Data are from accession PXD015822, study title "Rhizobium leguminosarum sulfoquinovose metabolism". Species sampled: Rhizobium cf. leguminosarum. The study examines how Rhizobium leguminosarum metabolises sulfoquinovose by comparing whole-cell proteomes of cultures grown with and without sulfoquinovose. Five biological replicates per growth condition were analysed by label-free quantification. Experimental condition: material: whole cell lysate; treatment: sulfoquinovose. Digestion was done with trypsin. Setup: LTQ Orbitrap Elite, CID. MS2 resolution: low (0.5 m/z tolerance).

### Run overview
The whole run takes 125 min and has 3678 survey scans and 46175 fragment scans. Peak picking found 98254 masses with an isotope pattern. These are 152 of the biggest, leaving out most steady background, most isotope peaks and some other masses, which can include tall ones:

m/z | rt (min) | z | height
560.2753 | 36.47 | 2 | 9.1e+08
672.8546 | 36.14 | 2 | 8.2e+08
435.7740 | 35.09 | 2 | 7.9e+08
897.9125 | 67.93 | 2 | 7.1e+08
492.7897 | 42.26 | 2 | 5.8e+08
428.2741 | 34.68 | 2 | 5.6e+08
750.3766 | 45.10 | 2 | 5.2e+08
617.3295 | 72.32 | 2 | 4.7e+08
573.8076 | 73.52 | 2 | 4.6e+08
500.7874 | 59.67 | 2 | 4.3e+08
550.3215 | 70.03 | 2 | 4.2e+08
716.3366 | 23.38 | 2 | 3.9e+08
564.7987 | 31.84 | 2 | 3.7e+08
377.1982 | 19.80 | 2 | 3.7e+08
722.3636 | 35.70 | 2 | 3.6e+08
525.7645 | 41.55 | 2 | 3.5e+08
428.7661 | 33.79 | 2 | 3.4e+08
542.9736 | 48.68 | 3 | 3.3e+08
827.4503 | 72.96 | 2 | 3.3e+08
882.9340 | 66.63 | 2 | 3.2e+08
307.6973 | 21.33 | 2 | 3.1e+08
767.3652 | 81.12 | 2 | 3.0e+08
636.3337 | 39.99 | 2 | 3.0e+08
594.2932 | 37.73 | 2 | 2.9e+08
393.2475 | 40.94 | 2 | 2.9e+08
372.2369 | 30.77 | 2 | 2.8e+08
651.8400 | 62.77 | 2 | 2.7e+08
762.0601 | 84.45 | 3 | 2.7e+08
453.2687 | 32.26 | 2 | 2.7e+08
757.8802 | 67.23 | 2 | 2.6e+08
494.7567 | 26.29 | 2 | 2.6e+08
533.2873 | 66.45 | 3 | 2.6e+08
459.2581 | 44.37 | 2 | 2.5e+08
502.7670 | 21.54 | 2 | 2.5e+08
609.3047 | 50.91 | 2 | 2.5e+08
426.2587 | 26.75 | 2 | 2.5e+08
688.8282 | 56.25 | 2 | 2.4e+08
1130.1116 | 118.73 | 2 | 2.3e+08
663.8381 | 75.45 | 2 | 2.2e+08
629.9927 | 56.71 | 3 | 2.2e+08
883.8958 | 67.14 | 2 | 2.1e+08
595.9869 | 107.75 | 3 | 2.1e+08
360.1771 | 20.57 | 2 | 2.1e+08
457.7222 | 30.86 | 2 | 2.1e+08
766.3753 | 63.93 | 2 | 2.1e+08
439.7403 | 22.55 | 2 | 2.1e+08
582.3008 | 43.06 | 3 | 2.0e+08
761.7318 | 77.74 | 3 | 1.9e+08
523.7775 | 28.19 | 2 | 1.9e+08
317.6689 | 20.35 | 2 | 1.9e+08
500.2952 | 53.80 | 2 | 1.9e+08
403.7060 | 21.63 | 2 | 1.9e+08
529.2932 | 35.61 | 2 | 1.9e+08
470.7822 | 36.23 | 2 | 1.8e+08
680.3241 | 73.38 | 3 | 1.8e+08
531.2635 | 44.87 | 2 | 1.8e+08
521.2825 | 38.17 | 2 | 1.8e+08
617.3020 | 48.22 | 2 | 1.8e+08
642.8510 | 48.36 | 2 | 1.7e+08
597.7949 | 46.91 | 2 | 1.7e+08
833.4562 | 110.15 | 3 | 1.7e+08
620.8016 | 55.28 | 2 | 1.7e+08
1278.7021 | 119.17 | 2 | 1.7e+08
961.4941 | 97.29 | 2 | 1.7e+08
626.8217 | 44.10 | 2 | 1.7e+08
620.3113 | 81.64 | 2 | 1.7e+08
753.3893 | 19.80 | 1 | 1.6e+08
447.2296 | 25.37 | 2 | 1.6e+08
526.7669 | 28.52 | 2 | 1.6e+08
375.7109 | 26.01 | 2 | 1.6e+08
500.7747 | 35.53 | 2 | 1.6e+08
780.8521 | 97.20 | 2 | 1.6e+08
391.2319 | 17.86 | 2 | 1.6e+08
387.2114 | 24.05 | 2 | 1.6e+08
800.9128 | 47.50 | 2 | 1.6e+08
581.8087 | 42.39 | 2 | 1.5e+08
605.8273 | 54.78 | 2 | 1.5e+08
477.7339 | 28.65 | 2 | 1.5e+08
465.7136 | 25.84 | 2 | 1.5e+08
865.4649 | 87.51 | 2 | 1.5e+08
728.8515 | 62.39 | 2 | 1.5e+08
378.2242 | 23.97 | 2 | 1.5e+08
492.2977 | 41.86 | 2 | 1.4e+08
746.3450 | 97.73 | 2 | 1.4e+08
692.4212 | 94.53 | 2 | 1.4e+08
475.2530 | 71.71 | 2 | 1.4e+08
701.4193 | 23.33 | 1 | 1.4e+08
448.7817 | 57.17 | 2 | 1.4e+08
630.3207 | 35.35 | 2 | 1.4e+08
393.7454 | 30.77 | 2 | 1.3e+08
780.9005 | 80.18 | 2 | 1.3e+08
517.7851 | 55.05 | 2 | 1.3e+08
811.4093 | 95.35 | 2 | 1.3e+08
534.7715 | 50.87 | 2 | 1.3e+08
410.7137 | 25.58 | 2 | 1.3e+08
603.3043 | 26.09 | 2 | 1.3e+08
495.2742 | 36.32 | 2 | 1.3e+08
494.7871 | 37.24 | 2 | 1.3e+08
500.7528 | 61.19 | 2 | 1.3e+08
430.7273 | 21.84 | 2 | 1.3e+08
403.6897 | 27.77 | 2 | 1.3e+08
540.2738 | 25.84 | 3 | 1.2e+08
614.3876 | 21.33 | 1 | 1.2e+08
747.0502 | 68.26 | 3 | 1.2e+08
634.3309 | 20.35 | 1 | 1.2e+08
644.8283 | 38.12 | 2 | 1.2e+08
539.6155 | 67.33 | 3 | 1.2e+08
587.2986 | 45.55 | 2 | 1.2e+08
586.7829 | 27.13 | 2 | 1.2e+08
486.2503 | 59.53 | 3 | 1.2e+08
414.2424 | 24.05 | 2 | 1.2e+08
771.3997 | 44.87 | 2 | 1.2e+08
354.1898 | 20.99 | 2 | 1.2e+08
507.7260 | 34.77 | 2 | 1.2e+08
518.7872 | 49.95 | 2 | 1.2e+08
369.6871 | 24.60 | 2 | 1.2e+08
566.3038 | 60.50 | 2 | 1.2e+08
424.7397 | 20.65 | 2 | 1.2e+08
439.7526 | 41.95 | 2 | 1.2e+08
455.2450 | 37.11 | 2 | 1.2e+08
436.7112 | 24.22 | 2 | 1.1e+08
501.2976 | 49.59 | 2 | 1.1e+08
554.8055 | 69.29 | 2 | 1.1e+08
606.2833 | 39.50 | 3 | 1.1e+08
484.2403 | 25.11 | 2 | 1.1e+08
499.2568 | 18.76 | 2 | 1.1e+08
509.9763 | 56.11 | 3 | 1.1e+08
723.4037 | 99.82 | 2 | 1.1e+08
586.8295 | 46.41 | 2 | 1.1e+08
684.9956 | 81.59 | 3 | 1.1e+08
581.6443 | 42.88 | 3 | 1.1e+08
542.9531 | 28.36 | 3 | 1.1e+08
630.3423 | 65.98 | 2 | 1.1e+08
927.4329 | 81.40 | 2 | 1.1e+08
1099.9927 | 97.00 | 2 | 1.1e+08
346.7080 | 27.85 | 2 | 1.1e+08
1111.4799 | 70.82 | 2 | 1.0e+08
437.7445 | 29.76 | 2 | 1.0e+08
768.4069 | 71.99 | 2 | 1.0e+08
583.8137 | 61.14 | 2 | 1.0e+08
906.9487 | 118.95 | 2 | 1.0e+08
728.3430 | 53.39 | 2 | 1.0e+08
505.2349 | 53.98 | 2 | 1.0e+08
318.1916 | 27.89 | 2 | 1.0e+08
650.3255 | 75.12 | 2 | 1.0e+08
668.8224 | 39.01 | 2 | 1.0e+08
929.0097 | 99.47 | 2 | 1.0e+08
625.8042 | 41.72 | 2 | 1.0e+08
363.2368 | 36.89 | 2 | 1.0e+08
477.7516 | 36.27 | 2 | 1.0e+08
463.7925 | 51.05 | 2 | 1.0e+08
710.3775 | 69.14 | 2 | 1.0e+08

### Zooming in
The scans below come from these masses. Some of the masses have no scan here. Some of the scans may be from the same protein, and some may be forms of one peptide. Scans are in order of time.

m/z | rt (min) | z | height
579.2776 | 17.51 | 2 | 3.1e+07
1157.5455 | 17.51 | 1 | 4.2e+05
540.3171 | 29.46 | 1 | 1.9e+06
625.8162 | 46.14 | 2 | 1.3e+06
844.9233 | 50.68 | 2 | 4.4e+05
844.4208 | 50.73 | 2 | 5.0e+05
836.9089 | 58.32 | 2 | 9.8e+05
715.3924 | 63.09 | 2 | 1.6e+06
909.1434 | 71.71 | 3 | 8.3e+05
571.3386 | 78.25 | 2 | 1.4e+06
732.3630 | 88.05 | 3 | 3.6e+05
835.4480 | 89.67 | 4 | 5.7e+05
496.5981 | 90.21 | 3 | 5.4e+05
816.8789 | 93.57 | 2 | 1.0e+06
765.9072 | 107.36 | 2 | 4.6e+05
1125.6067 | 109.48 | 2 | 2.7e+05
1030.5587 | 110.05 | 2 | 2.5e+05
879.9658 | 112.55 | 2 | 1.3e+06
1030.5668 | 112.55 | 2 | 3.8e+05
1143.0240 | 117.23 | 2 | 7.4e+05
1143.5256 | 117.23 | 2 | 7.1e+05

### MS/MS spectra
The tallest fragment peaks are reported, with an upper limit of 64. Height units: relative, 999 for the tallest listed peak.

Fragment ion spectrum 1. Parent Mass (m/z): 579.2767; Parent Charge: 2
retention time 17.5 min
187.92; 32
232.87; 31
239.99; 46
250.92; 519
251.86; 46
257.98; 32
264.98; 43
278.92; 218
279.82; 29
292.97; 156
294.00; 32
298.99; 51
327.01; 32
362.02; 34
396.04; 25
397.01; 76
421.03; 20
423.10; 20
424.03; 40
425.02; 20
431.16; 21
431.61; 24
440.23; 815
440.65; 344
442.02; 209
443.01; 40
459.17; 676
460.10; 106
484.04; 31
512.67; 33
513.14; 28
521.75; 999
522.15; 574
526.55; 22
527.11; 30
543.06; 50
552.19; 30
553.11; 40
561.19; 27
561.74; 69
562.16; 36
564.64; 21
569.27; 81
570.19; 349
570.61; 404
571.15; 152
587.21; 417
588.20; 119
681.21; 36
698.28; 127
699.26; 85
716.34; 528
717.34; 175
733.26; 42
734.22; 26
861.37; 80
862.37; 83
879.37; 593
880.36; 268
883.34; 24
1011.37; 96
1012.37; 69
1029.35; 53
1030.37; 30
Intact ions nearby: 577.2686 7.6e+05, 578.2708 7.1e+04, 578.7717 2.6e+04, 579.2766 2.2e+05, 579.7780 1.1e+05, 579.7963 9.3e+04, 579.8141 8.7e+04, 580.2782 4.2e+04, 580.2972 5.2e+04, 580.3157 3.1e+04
Peak assignments: y3 362.02, y4 459.17, y5 587.21, y6 716.34, y7 879.37, y7 2+ 440.23, y8 2+ 521.75, b2 278.92, b3 442.02, b7 883.34, b8 1011.37, y2-NH3 257.98, y5-H2O 569.27, y6-H2O 698.28, y7-H2O 861.37, y7-NH3 862.37, b3-H2O 424.03, b4-H2O 553.11, b5-H2O 681.21, a2 250.92, precursor-H2O 2+ 570.61, b3 iso1 443.01, y4 iso1 460.10, y5 iso1 588.20, y6 iso1 717.34, y7 iso1 880.36, b8 iso1 1012.37
Candidates, best first:
1. DYYEKPSQK | 0.99
From: Small ribosomal subunit protein bS21 (rpsU, A0A7X0DT65, Rhizobium leguminosarum)

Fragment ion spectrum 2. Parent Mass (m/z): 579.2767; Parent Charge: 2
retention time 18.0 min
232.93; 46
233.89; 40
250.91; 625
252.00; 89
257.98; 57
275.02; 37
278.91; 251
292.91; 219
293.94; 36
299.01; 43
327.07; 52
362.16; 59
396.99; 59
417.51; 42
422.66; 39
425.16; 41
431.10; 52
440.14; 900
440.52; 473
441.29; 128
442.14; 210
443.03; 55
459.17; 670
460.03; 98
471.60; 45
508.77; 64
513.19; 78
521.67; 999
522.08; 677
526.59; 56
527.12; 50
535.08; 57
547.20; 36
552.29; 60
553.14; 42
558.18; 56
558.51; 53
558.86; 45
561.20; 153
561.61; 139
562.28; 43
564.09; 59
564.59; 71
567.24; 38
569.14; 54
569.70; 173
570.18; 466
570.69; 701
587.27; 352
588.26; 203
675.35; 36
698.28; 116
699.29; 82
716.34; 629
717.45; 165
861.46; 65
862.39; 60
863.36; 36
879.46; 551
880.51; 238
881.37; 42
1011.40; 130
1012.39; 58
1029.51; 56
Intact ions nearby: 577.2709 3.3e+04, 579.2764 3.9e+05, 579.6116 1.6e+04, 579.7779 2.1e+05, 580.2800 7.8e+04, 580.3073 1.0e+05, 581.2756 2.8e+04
Same precursor as scan 1. Shared peaks include that scan's b8, y3, y4, y5, y6, y7, y7 2+ and y8 2+.
Peak assignments: y2 275.02, y3 362.16, y4 459.17, y5 587.27, y6 716.34, y7 879.46, y7 2+ 440.14, y8 2+ 521.67, b2 278.91, b3 442.14, b8 1011.40, y6-H2O 698.28, y7-H2O 861.46, a2 250.91, precursor-H2O 2+ 570.69, b3 iso1 443.03, y4 iso1 460.03, y6 iso1 717.45, y7 iso1 880.51, b8 iso1 1012.39
Candidates, best first:
1. DYYEKPSQK | 0.99
From: Small ribosomal subunit protein bS21 (rpsU, A0A7X0DT65, Rhizobium leguminosarum)

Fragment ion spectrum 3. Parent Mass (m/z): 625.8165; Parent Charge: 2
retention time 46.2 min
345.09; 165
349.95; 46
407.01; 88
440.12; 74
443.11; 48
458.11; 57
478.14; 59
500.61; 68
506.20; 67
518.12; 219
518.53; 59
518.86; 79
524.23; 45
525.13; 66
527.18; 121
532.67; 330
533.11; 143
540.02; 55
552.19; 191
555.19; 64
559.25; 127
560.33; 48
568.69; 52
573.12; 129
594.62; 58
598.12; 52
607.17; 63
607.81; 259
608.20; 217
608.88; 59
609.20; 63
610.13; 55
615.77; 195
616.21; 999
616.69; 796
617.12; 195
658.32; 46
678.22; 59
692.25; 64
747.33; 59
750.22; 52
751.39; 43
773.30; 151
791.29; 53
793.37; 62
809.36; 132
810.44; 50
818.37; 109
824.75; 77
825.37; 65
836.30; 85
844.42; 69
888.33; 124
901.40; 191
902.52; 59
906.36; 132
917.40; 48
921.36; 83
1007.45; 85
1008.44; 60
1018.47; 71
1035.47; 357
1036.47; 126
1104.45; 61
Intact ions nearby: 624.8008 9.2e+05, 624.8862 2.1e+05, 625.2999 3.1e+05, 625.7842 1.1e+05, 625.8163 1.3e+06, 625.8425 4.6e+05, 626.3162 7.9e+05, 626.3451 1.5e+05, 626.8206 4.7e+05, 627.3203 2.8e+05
Peak assignments: y3 345.09, y4 458.11, y5 559.25, y6 658.32, y7 773.30, y8 844.42, y9 901.40, y10 2+ 532.67, b4 407.01, b5 478.14, b7 692.25, b8 793.37, b9 906.36, b10 1007.45, b11 1104.45, y4-H2O 440.12, b9-H2O 888.33, precursor-H2O 2+ 616.69, y5 iso1 560.33, y9 iso1 902.52, b10 iso1 1008.44
Candidates, best first:
1. DAYGADVTITPK | 0.50
2. DAYGADVTLTPK | 0.50
From: Phosphoglycerate mutase family protein (HLI17_17185, A0A7Y2W666, Rhizobium laguerreae)

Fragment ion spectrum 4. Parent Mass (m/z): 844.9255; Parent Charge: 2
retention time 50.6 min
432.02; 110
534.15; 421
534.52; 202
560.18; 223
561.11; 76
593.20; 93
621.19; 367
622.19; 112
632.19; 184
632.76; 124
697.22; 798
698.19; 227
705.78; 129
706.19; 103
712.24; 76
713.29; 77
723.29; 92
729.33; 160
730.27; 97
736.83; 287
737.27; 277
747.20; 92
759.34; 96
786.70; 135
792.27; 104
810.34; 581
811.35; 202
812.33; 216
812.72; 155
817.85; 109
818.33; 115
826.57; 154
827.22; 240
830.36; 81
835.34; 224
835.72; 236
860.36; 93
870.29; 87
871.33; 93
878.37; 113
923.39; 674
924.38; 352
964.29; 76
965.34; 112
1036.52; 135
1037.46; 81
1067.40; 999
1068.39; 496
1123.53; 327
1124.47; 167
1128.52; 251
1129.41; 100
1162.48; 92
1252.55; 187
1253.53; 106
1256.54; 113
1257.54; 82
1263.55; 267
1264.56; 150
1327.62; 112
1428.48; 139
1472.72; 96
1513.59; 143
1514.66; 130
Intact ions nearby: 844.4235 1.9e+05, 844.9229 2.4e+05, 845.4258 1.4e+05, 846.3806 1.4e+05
Peak assignments: y4 432.02, y5 560.18, y6 697.22, y7 810.34, y8 923.39, y9 1036.52, y10 1123.53, y11 1252.55, y13 1472.72, y13 2+ 736.83, b8 878.37, b10 1128.52, b11 1256.54, b12 1327.62, b14 1513.59, b7-H2O 747.20, b8-H2O 860.36, precursor-H2O 2+ 835.34, y5 iso1 561.11, y6 iso1 698.19, y7 iso1 811.35, y8 iso1 924.38, y9 iso1 1037.46, y10 iso1 1124.47, b10 iso1 1129.41, y11 iso1 1253.53, b11 iso1 1257.54, b14 iso1 1514.66
Candidates, best first:
1. SQGYESILLHQAADR isolated at M+1 | 0.99
From: Phosphoglycerate mutase family protein (HLI17_17185, A0A7Y2W666, Rhizobium laguerreae)

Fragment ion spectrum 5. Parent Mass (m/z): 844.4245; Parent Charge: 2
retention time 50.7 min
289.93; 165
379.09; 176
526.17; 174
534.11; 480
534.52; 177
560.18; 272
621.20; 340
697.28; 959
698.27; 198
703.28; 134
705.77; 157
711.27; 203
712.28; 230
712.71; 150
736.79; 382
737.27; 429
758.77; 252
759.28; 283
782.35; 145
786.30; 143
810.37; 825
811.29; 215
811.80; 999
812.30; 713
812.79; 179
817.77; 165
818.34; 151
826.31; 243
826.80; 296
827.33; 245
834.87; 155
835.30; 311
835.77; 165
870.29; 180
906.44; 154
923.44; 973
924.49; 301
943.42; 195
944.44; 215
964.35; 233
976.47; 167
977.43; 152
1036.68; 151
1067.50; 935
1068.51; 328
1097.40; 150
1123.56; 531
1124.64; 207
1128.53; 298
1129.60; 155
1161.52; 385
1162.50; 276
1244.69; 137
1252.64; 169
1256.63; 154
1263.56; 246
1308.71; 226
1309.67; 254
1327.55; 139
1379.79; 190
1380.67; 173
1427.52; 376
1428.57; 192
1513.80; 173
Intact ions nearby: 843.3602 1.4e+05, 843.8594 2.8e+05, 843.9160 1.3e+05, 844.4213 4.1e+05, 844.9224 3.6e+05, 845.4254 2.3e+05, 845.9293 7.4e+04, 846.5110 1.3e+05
Peak assignments: y5 560.18, y6 697.28, y7 810.37, y8 923.44, y9 1036.68, y10 1123.56, y11 1252.64, y13 2+ 736.79, b10 1128.53, b11 1256.63, b12 1327.55, b14 1513.80, y8-NH3 906.44, b12-H2O 1309.67, precursor-H2O 2+ 835.30, y6 iso1 698.27, y7 iso1 811.29, y8 iso1 924.49, y10 iso1 1124.64, b10 iso1 1129.60
Candidates, best first:
1. SQGYESILLHQAADR | 0.99
From: Phosphoglycerate mutase family protein (HLI17_17185, A0A7Y2W666, Rhizobium laguerreae)

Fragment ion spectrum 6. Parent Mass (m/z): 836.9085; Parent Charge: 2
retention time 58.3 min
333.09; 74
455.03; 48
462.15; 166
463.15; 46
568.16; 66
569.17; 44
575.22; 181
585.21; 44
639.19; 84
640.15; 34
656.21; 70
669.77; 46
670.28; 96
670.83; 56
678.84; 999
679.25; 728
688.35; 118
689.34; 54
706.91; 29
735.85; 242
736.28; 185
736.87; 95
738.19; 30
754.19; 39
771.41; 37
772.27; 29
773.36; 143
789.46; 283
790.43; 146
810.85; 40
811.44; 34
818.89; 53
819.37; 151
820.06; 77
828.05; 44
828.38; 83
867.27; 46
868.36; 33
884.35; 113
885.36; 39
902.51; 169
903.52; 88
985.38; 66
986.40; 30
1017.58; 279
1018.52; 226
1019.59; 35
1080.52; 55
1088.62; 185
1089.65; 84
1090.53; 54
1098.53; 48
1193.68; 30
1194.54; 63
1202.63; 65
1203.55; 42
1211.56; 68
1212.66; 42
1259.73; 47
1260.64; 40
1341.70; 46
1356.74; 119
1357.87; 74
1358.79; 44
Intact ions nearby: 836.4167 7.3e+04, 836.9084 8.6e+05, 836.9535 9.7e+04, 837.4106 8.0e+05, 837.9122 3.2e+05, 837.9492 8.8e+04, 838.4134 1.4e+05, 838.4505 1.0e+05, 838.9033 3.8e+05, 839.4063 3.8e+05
Peak assignments: y3 333.09, y4 462.15, y5 575.22, y6 688.35, y7 789.46, y8 902.51, y9 1017.58, y10 1088.62, y11 1202.63, y12 1259.73, y13 1356.74, y13 2+ 678.84, y14 2+ 735.85, b6 585.21, b7 656.21, b9 884.35, b10 985.38, b11 1098.53, b12 1211.56, b6-NH3 568.16, b7-NH3 639.19, b8-NH3 754.19, b9-NH3 867.27, b11-H2O 1080.52, b12-H2O 1193.68, b12-NH3 1194.54, precursor-H2O 2+ 828.05, y4 iso1 463.15, b7-NH3 iso1 640.15, y6 iso1 689.34, y7 iso1 790.43, b9-NH3 iso1 868.36, b9 iso1 885.36, y8 iso1 903.52, b10 iso1 986.40, y9 iso1 1018.52, y10 iso1 1089.65, y11 iso1 1203.55, b12 iso1 1212.66, y12 iso1 1260.64, y13 iso1 1357.87
Candidates, best first:
1. SDNPGNADITLIEGTR | 0.99
From: Phosphoglycerate mutase family protein (HLI17_17185, A0A7Y2W666, Rhizobium laguerreae)

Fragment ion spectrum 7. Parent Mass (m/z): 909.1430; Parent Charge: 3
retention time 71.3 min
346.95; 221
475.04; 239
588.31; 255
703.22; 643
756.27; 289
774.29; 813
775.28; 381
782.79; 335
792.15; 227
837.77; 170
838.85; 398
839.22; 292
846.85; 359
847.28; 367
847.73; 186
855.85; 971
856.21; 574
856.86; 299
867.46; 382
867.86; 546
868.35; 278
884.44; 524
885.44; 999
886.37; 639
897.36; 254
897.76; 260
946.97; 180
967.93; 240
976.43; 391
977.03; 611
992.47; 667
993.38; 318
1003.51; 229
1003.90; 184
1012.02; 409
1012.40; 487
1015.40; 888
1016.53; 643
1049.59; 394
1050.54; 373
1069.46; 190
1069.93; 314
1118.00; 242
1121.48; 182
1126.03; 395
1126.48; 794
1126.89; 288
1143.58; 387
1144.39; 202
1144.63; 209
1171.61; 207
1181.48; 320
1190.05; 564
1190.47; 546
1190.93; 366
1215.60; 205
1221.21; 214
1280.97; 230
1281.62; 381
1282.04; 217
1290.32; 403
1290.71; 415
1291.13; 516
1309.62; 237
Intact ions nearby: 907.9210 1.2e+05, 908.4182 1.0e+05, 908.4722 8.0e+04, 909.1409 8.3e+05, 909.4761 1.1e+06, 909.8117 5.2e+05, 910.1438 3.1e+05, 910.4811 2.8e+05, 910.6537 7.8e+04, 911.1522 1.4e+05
Peak assignments: y15 2+ 792.15, y17 2+ 885.44, b11 1143.58, b23 2+ 1190.47, b25 2+ 1290.32, y14 2+ or b15-H2O 2+ 756.27, b11 iso1 1144.39
Candidates, best first:
1. DELNPGIM(+15.99)AGEADLSPAQARTILKAK | 0.65
2. GRIIEAGSHIELVEGGGIYADLWNR | 0.15
From: Uncharacterized protein (GGE16_001513, A0AAE2SVG8, Rhizobium leguminosarum), if the peptide is right

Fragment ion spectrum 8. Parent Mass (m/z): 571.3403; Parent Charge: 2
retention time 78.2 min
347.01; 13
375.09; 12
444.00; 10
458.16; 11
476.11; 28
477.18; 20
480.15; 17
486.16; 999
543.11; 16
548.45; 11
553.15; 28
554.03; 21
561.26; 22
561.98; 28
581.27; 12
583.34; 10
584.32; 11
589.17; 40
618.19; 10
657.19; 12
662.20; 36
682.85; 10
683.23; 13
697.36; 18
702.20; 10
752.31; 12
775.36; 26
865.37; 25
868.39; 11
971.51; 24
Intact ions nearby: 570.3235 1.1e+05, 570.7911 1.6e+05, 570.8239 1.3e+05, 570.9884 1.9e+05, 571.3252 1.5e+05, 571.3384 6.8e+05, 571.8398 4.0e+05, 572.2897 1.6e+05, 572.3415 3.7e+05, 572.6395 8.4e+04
Peak assignments: y4 561.26, y5 662.20, y6 775.36, y8 971.51, y8 2+ 486.16, b6 581.27, b8 868.39
Candidates, best first:
1. GIPVITWTVR | 0.99
From: Glycerophosphodiester phosphodiesterase (A4U53_06565, A0A179BF69, Rhizobium leguminosarum)

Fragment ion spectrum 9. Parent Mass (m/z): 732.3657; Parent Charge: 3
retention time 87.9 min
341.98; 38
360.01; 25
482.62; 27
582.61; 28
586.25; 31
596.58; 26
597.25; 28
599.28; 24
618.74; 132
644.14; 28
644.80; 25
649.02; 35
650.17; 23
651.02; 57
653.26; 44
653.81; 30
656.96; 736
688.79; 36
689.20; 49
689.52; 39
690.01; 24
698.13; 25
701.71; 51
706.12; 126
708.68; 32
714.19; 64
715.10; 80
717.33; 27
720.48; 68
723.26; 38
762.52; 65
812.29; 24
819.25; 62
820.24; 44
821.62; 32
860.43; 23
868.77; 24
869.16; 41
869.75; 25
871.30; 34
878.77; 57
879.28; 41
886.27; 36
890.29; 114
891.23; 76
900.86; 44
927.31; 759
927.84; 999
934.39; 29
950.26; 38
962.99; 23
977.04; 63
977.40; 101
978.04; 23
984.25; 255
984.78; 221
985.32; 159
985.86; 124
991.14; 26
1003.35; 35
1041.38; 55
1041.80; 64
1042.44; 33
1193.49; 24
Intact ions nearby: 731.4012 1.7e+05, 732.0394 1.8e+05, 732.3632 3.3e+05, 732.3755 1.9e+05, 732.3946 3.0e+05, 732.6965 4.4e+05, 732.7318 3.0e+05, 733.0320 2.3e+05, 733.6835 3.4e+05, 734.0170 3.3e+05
Peak assignments: y4 599.28, y6 819.25, y7 890.29, y8 1003.35, y15 2+ 878.77, y16 2+ 927.84, y17 2+ 984.25, y18 2+ 1041.38, b3 341.98, b8 871.30, b12 2+ 653.26, b14 2+ 717.33, y16 3+ or y10-NH3 2+ 618.74, y7 iso1 891.23
Candidates, best first:
1. LDLPDDTTAHLIAGYNFYR | 0.99
From: Outer membrane beta-barrel protein (A4U53_05275, A0A179BHD5, Rhizobium leguminosarum)

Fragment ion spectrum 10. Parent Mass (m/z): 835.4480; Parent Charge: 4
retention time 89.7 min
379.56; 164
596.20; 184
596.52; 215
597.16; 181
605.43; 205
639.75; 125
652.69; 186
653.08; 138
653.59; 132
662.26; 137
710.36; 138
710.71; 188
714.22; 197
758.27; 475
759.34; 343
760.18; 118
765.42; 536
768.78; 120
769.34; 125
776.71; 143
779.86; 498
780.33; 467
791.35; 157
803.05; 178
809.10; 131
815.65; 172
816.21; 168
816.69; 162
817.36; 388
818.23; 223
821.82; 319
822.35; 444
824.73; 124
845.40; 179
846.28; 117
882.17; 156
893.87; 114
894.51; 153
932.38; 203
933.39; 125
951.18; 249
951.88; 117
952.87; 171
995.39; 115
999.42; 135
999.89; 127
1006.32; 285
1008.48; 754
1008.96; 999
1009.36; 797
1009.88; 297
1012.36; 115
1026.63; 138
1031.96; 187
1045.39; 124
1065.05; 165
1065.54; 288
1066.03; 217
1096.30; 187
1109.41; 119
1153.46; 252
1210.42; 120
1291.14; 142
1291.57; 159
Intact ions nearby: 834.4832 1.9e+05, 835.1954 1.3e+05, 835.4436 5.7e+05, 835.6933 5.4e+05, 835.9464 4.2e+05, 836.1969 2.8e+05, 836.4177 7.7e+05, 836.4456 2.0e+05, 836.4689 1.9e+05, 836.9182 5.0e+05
Peak assignments: -
Candidates, best first: unidentified

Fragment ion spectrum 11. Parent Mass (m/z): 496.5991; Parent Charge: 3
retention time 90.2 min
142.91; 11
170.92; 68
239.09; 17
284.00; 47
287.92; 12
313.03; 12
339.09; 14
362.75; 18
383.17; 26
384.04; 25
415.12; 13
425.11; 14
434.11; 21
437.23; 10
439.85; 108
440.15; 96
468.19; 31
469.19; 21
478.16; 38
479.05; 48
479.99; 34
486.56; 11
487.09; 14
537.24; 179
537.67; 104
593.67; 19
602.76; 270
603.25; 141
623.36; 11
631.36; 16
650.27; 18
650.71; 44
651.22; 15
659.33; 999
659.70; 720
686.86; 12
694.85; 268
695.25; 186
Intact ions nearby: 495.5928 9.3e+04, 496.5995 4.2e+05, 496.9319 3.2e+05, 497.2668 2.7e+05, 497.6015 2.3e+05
Peak assignments: y8 2+ 537.24, y9 2+ 602.76, y10 2+ 659.33, y10 3+ 439.85, y11 2+ 694.85, b2 170.92, b3 284.00
Candidates, best first:
1. VALMSFDHWLLR | 0.99
From: Glycerophosphodiester phosphodiesterase (A4U53_06565, A0A179BF69, Rhizobium leguminosarum)

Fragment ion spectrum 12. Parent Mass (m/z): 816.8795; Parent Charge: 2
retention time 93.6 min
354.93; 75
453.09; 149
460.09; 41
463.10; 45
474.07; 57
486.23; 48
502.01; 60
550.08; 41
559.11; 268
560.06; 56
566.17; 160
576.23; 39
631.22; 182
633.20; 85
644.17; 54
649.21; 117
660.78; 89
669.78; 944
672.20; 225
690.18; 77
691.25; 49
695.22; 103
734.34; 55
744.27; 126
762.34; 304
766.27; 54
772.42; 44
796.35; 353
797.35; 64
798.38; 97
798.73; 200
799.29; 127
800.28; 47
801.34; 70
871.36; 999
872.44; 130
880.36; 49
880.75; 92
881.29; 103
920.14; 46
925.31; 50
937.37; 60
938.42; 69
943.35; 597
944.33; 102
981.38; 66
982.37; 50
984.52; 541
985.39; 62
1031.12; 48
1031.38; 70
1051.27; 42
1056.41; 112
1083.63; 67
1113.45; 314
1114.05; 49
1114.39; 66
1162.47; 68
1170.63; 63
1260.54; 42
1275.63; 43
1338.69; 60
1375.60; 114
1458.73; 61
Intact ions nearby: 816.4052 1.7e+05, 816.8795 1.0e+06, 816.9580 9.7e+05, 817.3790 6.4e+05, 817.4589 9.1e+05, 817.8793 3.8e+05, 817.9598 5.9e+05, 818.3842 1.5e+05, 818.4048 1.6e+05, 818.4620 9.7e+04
Peak assignments: y3 453.09, y4 566.17, y5 695.22, y6 796.35, y7 943.35, y8 1056.41, y9 1113.45, y10 1260.54, y10 2+ 631.22, y11 1375.60, b6 690.18, b8 938.42, y7-H2O 925.31, b3-H2O 354.93, b4-H2O 502.01, b5-H2O 559.11, b6-H2O 672.20, b10-H2O 1162.47, y6 iso1 797.35, y7 iso1 944.33
Candidates, best first:
1. EQDFGLFTEIYDR | 0.99
From: Phosphoglycerate mutase family protein (HLI17_17185, A0A7Y2W666, Rhizobium laguerreae)

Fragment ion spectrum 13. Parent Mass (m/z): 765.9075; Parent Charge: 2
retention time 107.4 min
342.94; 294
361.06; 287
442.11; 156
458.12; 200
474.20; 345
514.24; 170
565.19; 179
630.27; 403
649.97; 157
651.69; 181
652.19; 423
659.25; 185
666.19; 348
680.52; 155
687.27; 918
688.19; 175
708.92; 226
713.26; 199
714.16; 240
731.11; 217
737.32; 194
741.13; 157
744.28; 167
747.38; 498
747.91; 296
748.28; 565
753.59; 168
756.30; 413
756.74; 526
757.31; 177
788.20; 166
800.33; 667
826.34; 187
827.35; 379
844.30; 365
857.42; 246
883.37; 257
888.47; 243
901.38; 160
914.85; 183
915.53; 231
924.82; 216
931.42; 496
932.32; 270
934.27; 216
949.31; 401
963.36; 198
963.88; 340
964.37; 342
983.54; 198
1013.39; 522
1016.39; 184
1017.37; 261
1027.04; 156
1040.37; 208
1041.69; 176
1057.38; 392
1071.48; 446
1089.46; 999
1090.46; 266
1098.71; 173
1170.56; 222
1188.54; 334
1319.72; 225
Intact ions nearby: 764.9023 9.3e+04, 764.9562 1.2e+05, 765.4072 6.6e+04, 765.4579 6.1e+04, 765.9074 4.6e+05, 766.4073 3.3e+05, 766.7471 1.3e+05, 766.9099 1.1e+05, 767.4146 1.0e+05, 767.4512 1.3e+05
Peak assignments: y2 361.06, y3 474.20, y5 630.27, y6 687.27, y7 800.33, y8 931.42, y10 1089.46, y11 1188.54, b4 442.11, b7 731.11, b8 844.30, b9 901.38, b11 1057.38, b7-H2O 713.26, b7-NH3 714.16, b8-H2O 826.34, b9-H2O 883.37, b11-NH3 1040.37, b12 or y11-H2O 1170.56, precursor-H2O 2+ 756.74, y6 iso1 688.19, y8 iso1 932.32, y10 iso1 1090.46
Candidates, best first:
1. DNLVGTMIGGVIWR | 0.99
From: Outer membrane beta-barrel protein (A4U53_05275, A0A179BHD5, Rhizobium leguminosarum)

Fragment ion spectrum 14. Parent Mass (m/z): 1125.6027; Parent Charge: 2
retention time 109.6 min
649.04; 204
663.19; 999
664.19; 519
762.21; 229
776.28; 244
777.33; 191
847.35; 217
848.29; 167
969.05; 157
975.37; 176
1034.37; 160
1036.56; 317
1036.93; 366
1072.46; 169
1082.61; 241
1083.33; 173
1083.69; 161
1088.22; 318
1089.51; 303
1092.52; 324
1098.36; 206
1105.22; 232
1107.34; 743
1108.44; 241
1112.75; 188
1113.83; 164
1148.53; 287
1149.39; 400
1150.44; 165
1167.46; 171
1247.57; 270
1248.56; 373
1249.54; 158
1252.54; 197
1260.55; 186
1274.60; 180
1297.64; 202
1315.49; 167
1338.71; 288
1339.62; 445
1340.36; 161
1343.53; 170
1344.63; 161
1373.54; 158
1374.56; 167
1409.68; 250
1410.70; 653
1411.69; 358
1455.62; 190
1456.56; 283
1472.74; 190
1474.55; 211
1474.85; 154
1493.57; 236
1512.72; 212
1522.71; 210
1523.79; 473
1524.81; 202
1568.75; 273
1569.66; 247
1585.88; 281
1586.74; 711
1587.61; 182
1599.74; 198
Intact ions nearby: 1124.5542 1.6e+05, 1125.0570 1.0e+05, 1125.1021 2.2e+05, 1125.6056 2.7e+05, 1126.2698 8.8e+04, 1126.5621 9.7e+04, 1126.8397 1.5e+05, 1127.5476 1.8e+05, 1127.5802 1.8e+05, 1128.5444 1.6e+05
Peak assignments: y7 663.19, y8 776.28, y9 847.35, y11 1089.51, y12 1252.54, y13 1339.62, y14 1410.70, y15 1523.79, y20 2+ 969.05, b16 1586.74, y11-NH3 1072.46, b15-H2O 1455.62, b16-H2O 1568.75, y7 iso1 664.19, y14 iso1 1411.69, y15 iso1 1524.81, b16-H2O iso1 1569.66, b16 iso1 1587.61
Candidates, best first:
1. QALEAGGVIASYLEALPSAGFGK isolated at M+1 | 0.80
2. QALEAGGVIASYLQ(+0.98)ALPSAGFGK isolated at M+1 | 0.10

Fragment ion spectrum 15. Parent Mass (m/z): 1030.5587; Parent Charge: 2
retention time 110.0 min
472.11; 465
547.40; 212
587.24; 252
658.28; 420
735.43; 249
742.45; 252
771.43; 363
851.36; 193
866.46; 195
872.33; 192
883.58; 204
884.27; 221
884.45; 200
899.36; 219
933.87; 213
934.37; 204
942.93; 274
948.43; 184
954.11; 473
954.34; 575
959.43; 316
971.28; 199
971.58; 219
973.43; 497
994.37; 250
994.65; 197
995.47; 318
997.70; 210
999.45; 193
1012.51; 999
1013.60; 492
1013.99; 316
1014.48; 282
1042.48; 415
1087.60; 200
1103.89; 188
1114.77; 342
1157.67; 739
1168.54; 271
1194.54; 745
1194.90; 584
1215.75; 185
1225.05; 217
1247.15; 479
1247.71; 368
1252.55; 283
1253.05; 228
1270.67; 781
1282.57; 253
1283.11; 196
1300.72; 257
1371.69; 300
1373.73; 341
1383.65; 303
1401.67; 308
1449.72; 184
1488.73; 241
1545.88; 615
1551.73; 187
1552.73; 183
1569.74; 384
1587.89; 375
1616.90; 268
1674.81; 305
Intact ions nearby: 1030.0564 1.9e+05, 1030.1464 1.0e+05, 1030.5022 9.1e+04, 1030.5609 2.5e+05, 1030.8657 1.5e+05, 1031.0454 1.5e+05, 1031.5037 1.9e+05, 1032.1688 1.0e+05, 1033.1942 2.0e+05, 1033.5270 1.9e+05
Peak assignments: y4 472.11, y5 658.28, y6 771.43, y8 971.58, y9 1042.48, y10 1157.67, y11 1270.67, y12 1371.69, y18 2+ 973.43, b14 1401.67, b15 1587.89, b16 1674.81, y7-H2O 866.46, b10-H2O 999.45, b14-H2O 1383.65, b15-H2O 1569.74, y7 or b9-H2O 884.45
Candidates, best first:
1. LSSIDTATLDASLLWSPIR isolated at M+1 | 0.99
From: Outer membrane beta-barrel protein (A4U53_05275, A0A179BHD5, Rhizobium leguminosarum)

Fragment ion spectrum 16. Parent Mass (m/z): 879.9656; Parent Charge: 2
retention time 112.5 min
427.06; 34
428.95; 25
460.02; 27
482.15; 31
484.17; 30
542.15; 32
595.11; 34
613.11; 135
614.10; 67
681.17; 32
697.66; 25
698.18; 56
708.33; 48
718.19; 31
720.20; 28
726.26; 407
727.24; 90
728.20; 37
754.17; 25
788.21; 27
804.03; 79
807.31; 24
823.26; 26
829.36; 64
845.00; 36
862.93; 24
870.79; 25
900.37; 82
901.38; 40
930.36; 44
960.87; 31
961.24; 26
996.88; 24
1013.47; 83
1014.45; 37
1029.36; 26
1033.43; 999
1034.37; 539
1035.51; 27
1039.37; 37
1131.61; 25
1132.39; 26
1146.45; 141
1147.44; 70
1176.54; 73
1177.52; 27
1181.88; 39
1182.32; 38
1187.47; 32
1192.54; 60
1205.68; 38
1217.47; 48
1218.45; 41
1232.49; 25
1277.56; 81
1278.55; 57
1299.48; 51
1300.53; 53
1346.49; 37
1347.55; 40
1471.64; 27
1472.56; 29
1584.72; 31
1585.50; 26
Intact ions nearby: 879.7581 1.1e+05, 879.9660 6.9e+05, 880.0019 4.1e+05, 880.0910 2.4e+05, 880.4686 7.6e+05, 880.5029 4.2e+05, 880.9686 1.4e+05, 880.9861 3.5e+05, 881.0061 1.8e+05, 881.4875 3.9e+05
Peak assignments: y4 460.02, y6 720.20, y7 807.31, y9 1033.43, y10 1146.45, y11 1217.47, y12 1346.49, b5 542.15, b6 613.11, b7 726.26, b8 823.26, b10 1039.37, b12 1299.48, b14 1471.64, b15 1584.72, b6-H2O 595.11, b7-H2O 708.33, a7 698.18, precursor-H2O 2+ 870.79, b6 iso1 614.10, b7 iso1 727.24, y9 iso1 1034.37, y10 iso1 1147.44, y11 iso1 1218.45, b14 iso1 1472.56
Candidates, best first:
1. DALLEALPESFIGDIR | 0.99
From: a variant or close relative of Phosphoglycerate mutase family protein (HLI17_17185, A0A7Y2W666, Rhizobium laguerreae)

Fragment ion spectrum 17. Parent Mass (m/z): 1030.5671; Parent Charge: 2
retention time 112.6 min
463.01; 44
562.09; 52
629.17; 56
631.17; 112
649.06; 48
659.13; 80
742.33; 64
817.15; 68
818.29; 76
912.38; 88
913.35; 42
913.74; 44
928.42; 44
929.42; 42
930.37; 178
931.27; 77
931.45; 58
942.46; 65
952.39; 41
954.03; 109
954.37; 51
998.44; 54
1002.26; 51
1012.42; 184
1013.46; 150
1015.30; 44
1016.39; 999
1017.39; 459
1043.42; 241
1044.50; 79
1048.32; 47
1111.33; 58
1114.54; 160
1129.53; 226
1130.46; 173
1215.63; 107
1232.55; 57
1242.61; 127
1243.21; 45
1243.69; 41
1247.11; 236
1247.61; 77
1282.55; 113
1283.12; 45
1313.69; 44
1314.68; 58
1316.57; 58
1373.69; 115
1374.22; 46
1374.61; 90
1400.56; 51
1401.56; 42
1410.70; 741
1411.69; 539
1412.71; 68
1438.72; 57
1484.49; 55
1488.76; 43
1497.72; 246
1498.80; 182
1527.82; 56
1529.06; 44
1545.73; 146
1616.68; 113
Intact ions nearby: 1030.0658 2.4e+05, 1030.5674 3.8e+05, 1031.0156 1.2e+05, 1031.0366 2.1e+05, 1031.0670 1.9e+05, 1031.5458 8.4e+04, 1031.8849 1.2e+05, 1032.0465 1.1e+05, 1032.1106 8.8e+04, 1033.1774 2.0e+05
Peak assignments: y6 659.13, y9 1016.39, y10 1129.53, y11 1242.61, y12 1313.69, y13 1410.70, y14 1497.72, b5 562.09, b6 649.06, b8 817.15, b9 930.37, b10 1043.42, b13 1400.56, y9-H2O 998.44, b6-H2O 631.17, b9-H2O 912.38, b9-H2O iso1 913.35, b9 iso1 931.27, y9 iso1 1017.39, b10 iso1 1044.50, y10 iso1 1130.46, b13 iso1 1401.56, y13 iso1 1411.69, y14 iso1 1498.80
Candidates, best first:
1. VGYELSPALIPFIEANIGR isolated at M+1 | 0.90
From: Outer membrane beta-barrel protein (A4U53_05275, A0A179BHD5, Rhizobium leguminosarum)

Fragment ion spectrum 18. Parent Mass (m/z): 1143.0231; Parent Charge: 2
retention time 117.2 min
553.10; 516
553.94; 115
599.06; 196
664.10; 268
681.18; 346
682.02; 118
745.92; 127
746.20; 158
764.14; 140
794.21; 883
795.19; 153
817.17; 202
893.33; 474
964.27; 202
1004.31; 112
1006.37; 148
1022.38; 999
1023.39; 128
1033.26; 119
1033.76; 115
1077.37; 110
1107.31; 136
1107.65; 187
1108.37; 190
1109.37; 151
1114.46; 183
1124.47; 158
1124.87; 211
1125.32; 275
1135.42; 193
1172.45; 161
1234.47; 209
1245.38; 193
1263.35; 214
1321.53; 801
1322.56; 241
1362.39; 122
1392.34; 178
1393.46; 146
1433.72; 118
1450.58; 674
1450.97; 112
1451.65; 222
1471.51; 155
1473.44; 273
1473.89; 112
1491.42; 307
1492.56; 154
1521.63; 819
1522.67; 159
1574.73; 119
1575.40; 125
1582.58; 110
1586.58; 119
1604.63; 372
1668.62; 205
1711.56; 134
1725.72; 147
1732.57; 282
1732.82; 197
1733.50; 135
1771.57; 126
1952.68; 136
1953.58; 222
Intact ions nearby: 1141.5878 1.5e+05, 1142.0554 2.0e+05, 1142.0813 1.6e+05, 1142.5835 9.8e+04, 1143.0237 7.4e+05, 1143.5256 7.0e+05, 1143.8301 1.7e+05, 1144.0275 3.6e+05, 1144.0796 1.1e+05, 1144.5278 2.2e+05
Peak assignments: y5 553.10, y6 681.18, y7 794.21, y8 893.33, y9 1022.38, y10 1135.42, y11 1234.47, y12 1321.53, y13 1450.58, y14 1521.63, y15 1668.62, y16 1725.72, b7 764.14, b9 964.27, b12 1263.35, b13 1392.34, b14 1491.42, b15 1604.63, b16 1732.57, b18 1952.68, y6-NH3 664.10, y9-H2O 1004.31, b6-H2O 599.06, b7-H2O 746.20, b8-H2O 817.17, b10-H2O 1033.26, b12-H2O 1245.38, b14-H2O 1473.44, b15-H2O 1586.58, b17-H2O 1771.57, y5 iso1 553.94, y6 iso1 682.02, y7 iso1 795.19, y9 iso1 1023.39, y12 iso1 1322.56, b13 iso1 1393.46, b14 iso1 1492.56, y14 iso1 1522.67
Candidates, best first:
1. EADDEGFAESVLEVLQGYEGK | 0.99
From: Glycerophosphodiester phosphodiesterase (A4U53_06565, A0A179BF69, Rhizobium leguminosarum)

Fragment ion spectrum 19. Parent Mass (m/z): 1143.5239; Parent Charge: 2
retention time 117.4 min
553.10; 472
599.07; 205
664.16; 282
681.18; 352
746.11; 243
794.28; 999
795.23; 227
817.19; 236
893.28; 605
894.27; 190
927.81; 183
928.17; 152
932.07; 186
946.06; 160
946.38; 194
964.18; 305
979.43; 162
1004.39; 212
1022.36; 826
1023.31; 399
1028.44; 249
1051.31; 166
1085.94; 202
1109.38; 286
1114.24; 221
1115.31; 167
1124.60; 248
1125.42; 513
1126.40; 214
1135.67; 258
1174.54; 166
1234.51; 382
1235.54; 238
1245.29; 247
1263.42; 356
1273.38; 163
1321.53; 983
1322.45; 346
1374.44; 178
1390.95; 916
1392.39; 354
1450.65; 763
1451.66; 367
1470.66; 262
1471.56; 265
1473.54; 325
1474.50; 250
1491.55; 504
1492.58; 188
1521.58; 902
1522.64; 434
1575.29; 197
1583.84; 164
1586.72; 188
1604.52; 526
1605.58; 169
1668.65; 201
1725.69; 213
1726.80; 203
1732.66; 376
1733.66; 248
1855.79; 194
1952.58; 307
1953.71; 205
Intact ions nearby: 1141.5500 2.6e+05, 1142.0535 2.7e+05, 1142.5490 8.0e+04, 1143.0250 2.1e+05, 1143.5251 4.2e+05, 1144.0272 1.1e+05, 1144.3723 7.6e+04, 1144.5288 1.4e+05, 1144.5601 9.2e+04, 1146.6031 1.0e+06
Peak assignments: y5 553.10, y6 681.18, y7 794.28, y8 893.28, y9 1022.36, y11 1234.51, y12 1321.53, y13 1450.65, y14 1521.58, y15 1668.65, y16 1725.69, y17 2+ 927.81, b9 964.18, b10 1051.31, b12 1263.42, b13 1392.39, b14 1491.55, b15 1604.52, b16 1732.66, b18 1952.58, y6-NH3 664.16, y9-H2O 1004.39, b6-H2O 599.07, b7-H2O 746.11, b8-H2O 817.19, b9-H2O 946.06, b12-H2O 1245.29, b13-H2O 1374.44, b14-H2O 1473.54, y7 iso1 795.23, y8 iso1 894.27, y9 iso1 1023.31, y11 iso1 1235.54, y12 iso1 1322.45, y13 iso1 1451.66, b14-H2O iso1 1474.50, b14 iso1 1492.58, y14 iso1 1522.64, b15 iso1 1605.58, y16 iso1 1726.80, b16 iso1 1733.66, b18 iso1 1953.71
Candidates, best first:
1. EADDEGFAESVLEVLQGYEGK isolated at M+1 | 0.99
From: Glycerophosphodiester phosphodiesterase (A4U53_06565, A0A179BF69, Rhizobium leguminosarum)

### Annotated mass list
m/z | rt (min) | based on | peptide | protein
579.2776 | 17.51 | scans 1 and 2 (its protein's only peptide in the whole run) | DYYEKPSQK | rpsU (rests on one peptide)
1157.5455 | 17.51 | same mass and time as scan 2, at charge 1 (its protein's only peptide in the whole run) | DYYEKPSQK | rpsU (rests on one peptide)
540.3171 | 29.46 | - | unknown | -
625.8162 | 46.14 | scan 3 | DAYGADVTITPK (I or L uncertain) | Phosphoglycerate mutase family protein (A0A7Y2W666)
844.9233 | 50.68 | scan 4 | SQGYESILLHQAADR isolated at M+1 | Phosphoglycerate mutase family protein (A0A7Y2W666)
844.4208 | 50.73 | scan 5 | SQGYESILLHQAADR | Phosphoglycerate mutase family protein (A0A7Y2W666)
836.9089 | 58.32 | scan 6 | SDNPGNADITLIEGTR | Phosphoglycerate mutase family protein (A0A7Y2W666)
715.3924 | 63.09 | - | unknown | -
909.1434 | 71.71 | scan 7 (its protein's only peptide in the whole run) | DELNPGIM(+15.99)AGEADLSPAQARTILKAK (uncertain) | Uncharacterized protein (A0AAE2SVG8), if the peptide is right (rests on one peptide)
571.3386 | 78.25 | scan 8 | GIPVITWTVR | Glycerophosphodiester phosphodiesterase (A0A179BF69)
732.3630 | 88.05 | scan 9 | LDLPDDTTAHLIAGYNFYR | Outer membrane beta-barrel protein (A0A179BHD5)
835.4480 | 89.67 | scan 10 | unknown | -
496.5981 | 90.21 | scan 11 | VALMSFDHWLLR | Glycerophosphodiester phosphodiesterase (A0A179BF69)
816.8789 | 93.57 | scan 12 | EQDFGLFTEIYDR | Phosphoglycerate mutase family protein (A0A7Y2W666)
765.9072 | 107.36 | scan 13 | DNLVGTMIGGVIWR | Outer membrane beta-barrel protein (A0A179BHD5)
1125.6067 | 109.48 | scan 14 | QALEAGGVIASYLEALPSAGFGK isolated at M+1 (uncertain) | -
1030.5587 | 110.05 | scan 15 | LSSIDTATLDASLLWSPIR isolated at M+1 | Outer membrane beta-barrel protein (A0A179BHD5)
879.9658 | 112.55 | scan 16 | DALLEALPESFIGDIR | a variant or close relative of Phosphoglycerate mutase family protein (A0A7Y2W666)
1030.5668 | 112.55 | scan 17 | VGYELSPALIPFIEANIGR isolated at M+1 | Outer membrane beta-barrel protein (A0A179BHD5)
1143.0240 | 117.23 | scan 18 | EADDEGFAESVLEVLQGYEGK | Glycerophosphodiester phosphodiesterase (A0A179BF69)
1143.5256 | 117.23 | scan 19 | EADDEGFAESVLEVLQGYEGK isolated at M+1 | Glycerophosphodiester phosphodiesterase (A0A179BF69)

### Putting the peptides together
- Scans 3, 4, 5, 6, 12 and 16: 5 peptides of Phosphoglycerate mutase family protein (HLI17_17185, A0A7Y2W666, Rhizobium laguerreae) or of its close relatives.
- Scans 8, 11, 18 and 19: 3 peptides of Glycerophosphodiester phosphodiesterase (A4U53_06565, A0A179BF69, Rhizobium leguminosarum). These scans cover residues 116-148 and 204-213 of its 239 residues.
- Scans 9, 13, 15 and 17: 4 peptides of Outer membrane beta-barrel protein (A4U53_05275, A0A179BHD5, Rhizobium leguminosarum). These scans cover residues 223-241, 315-333, 384-402 and 440-453 of its 513 residues.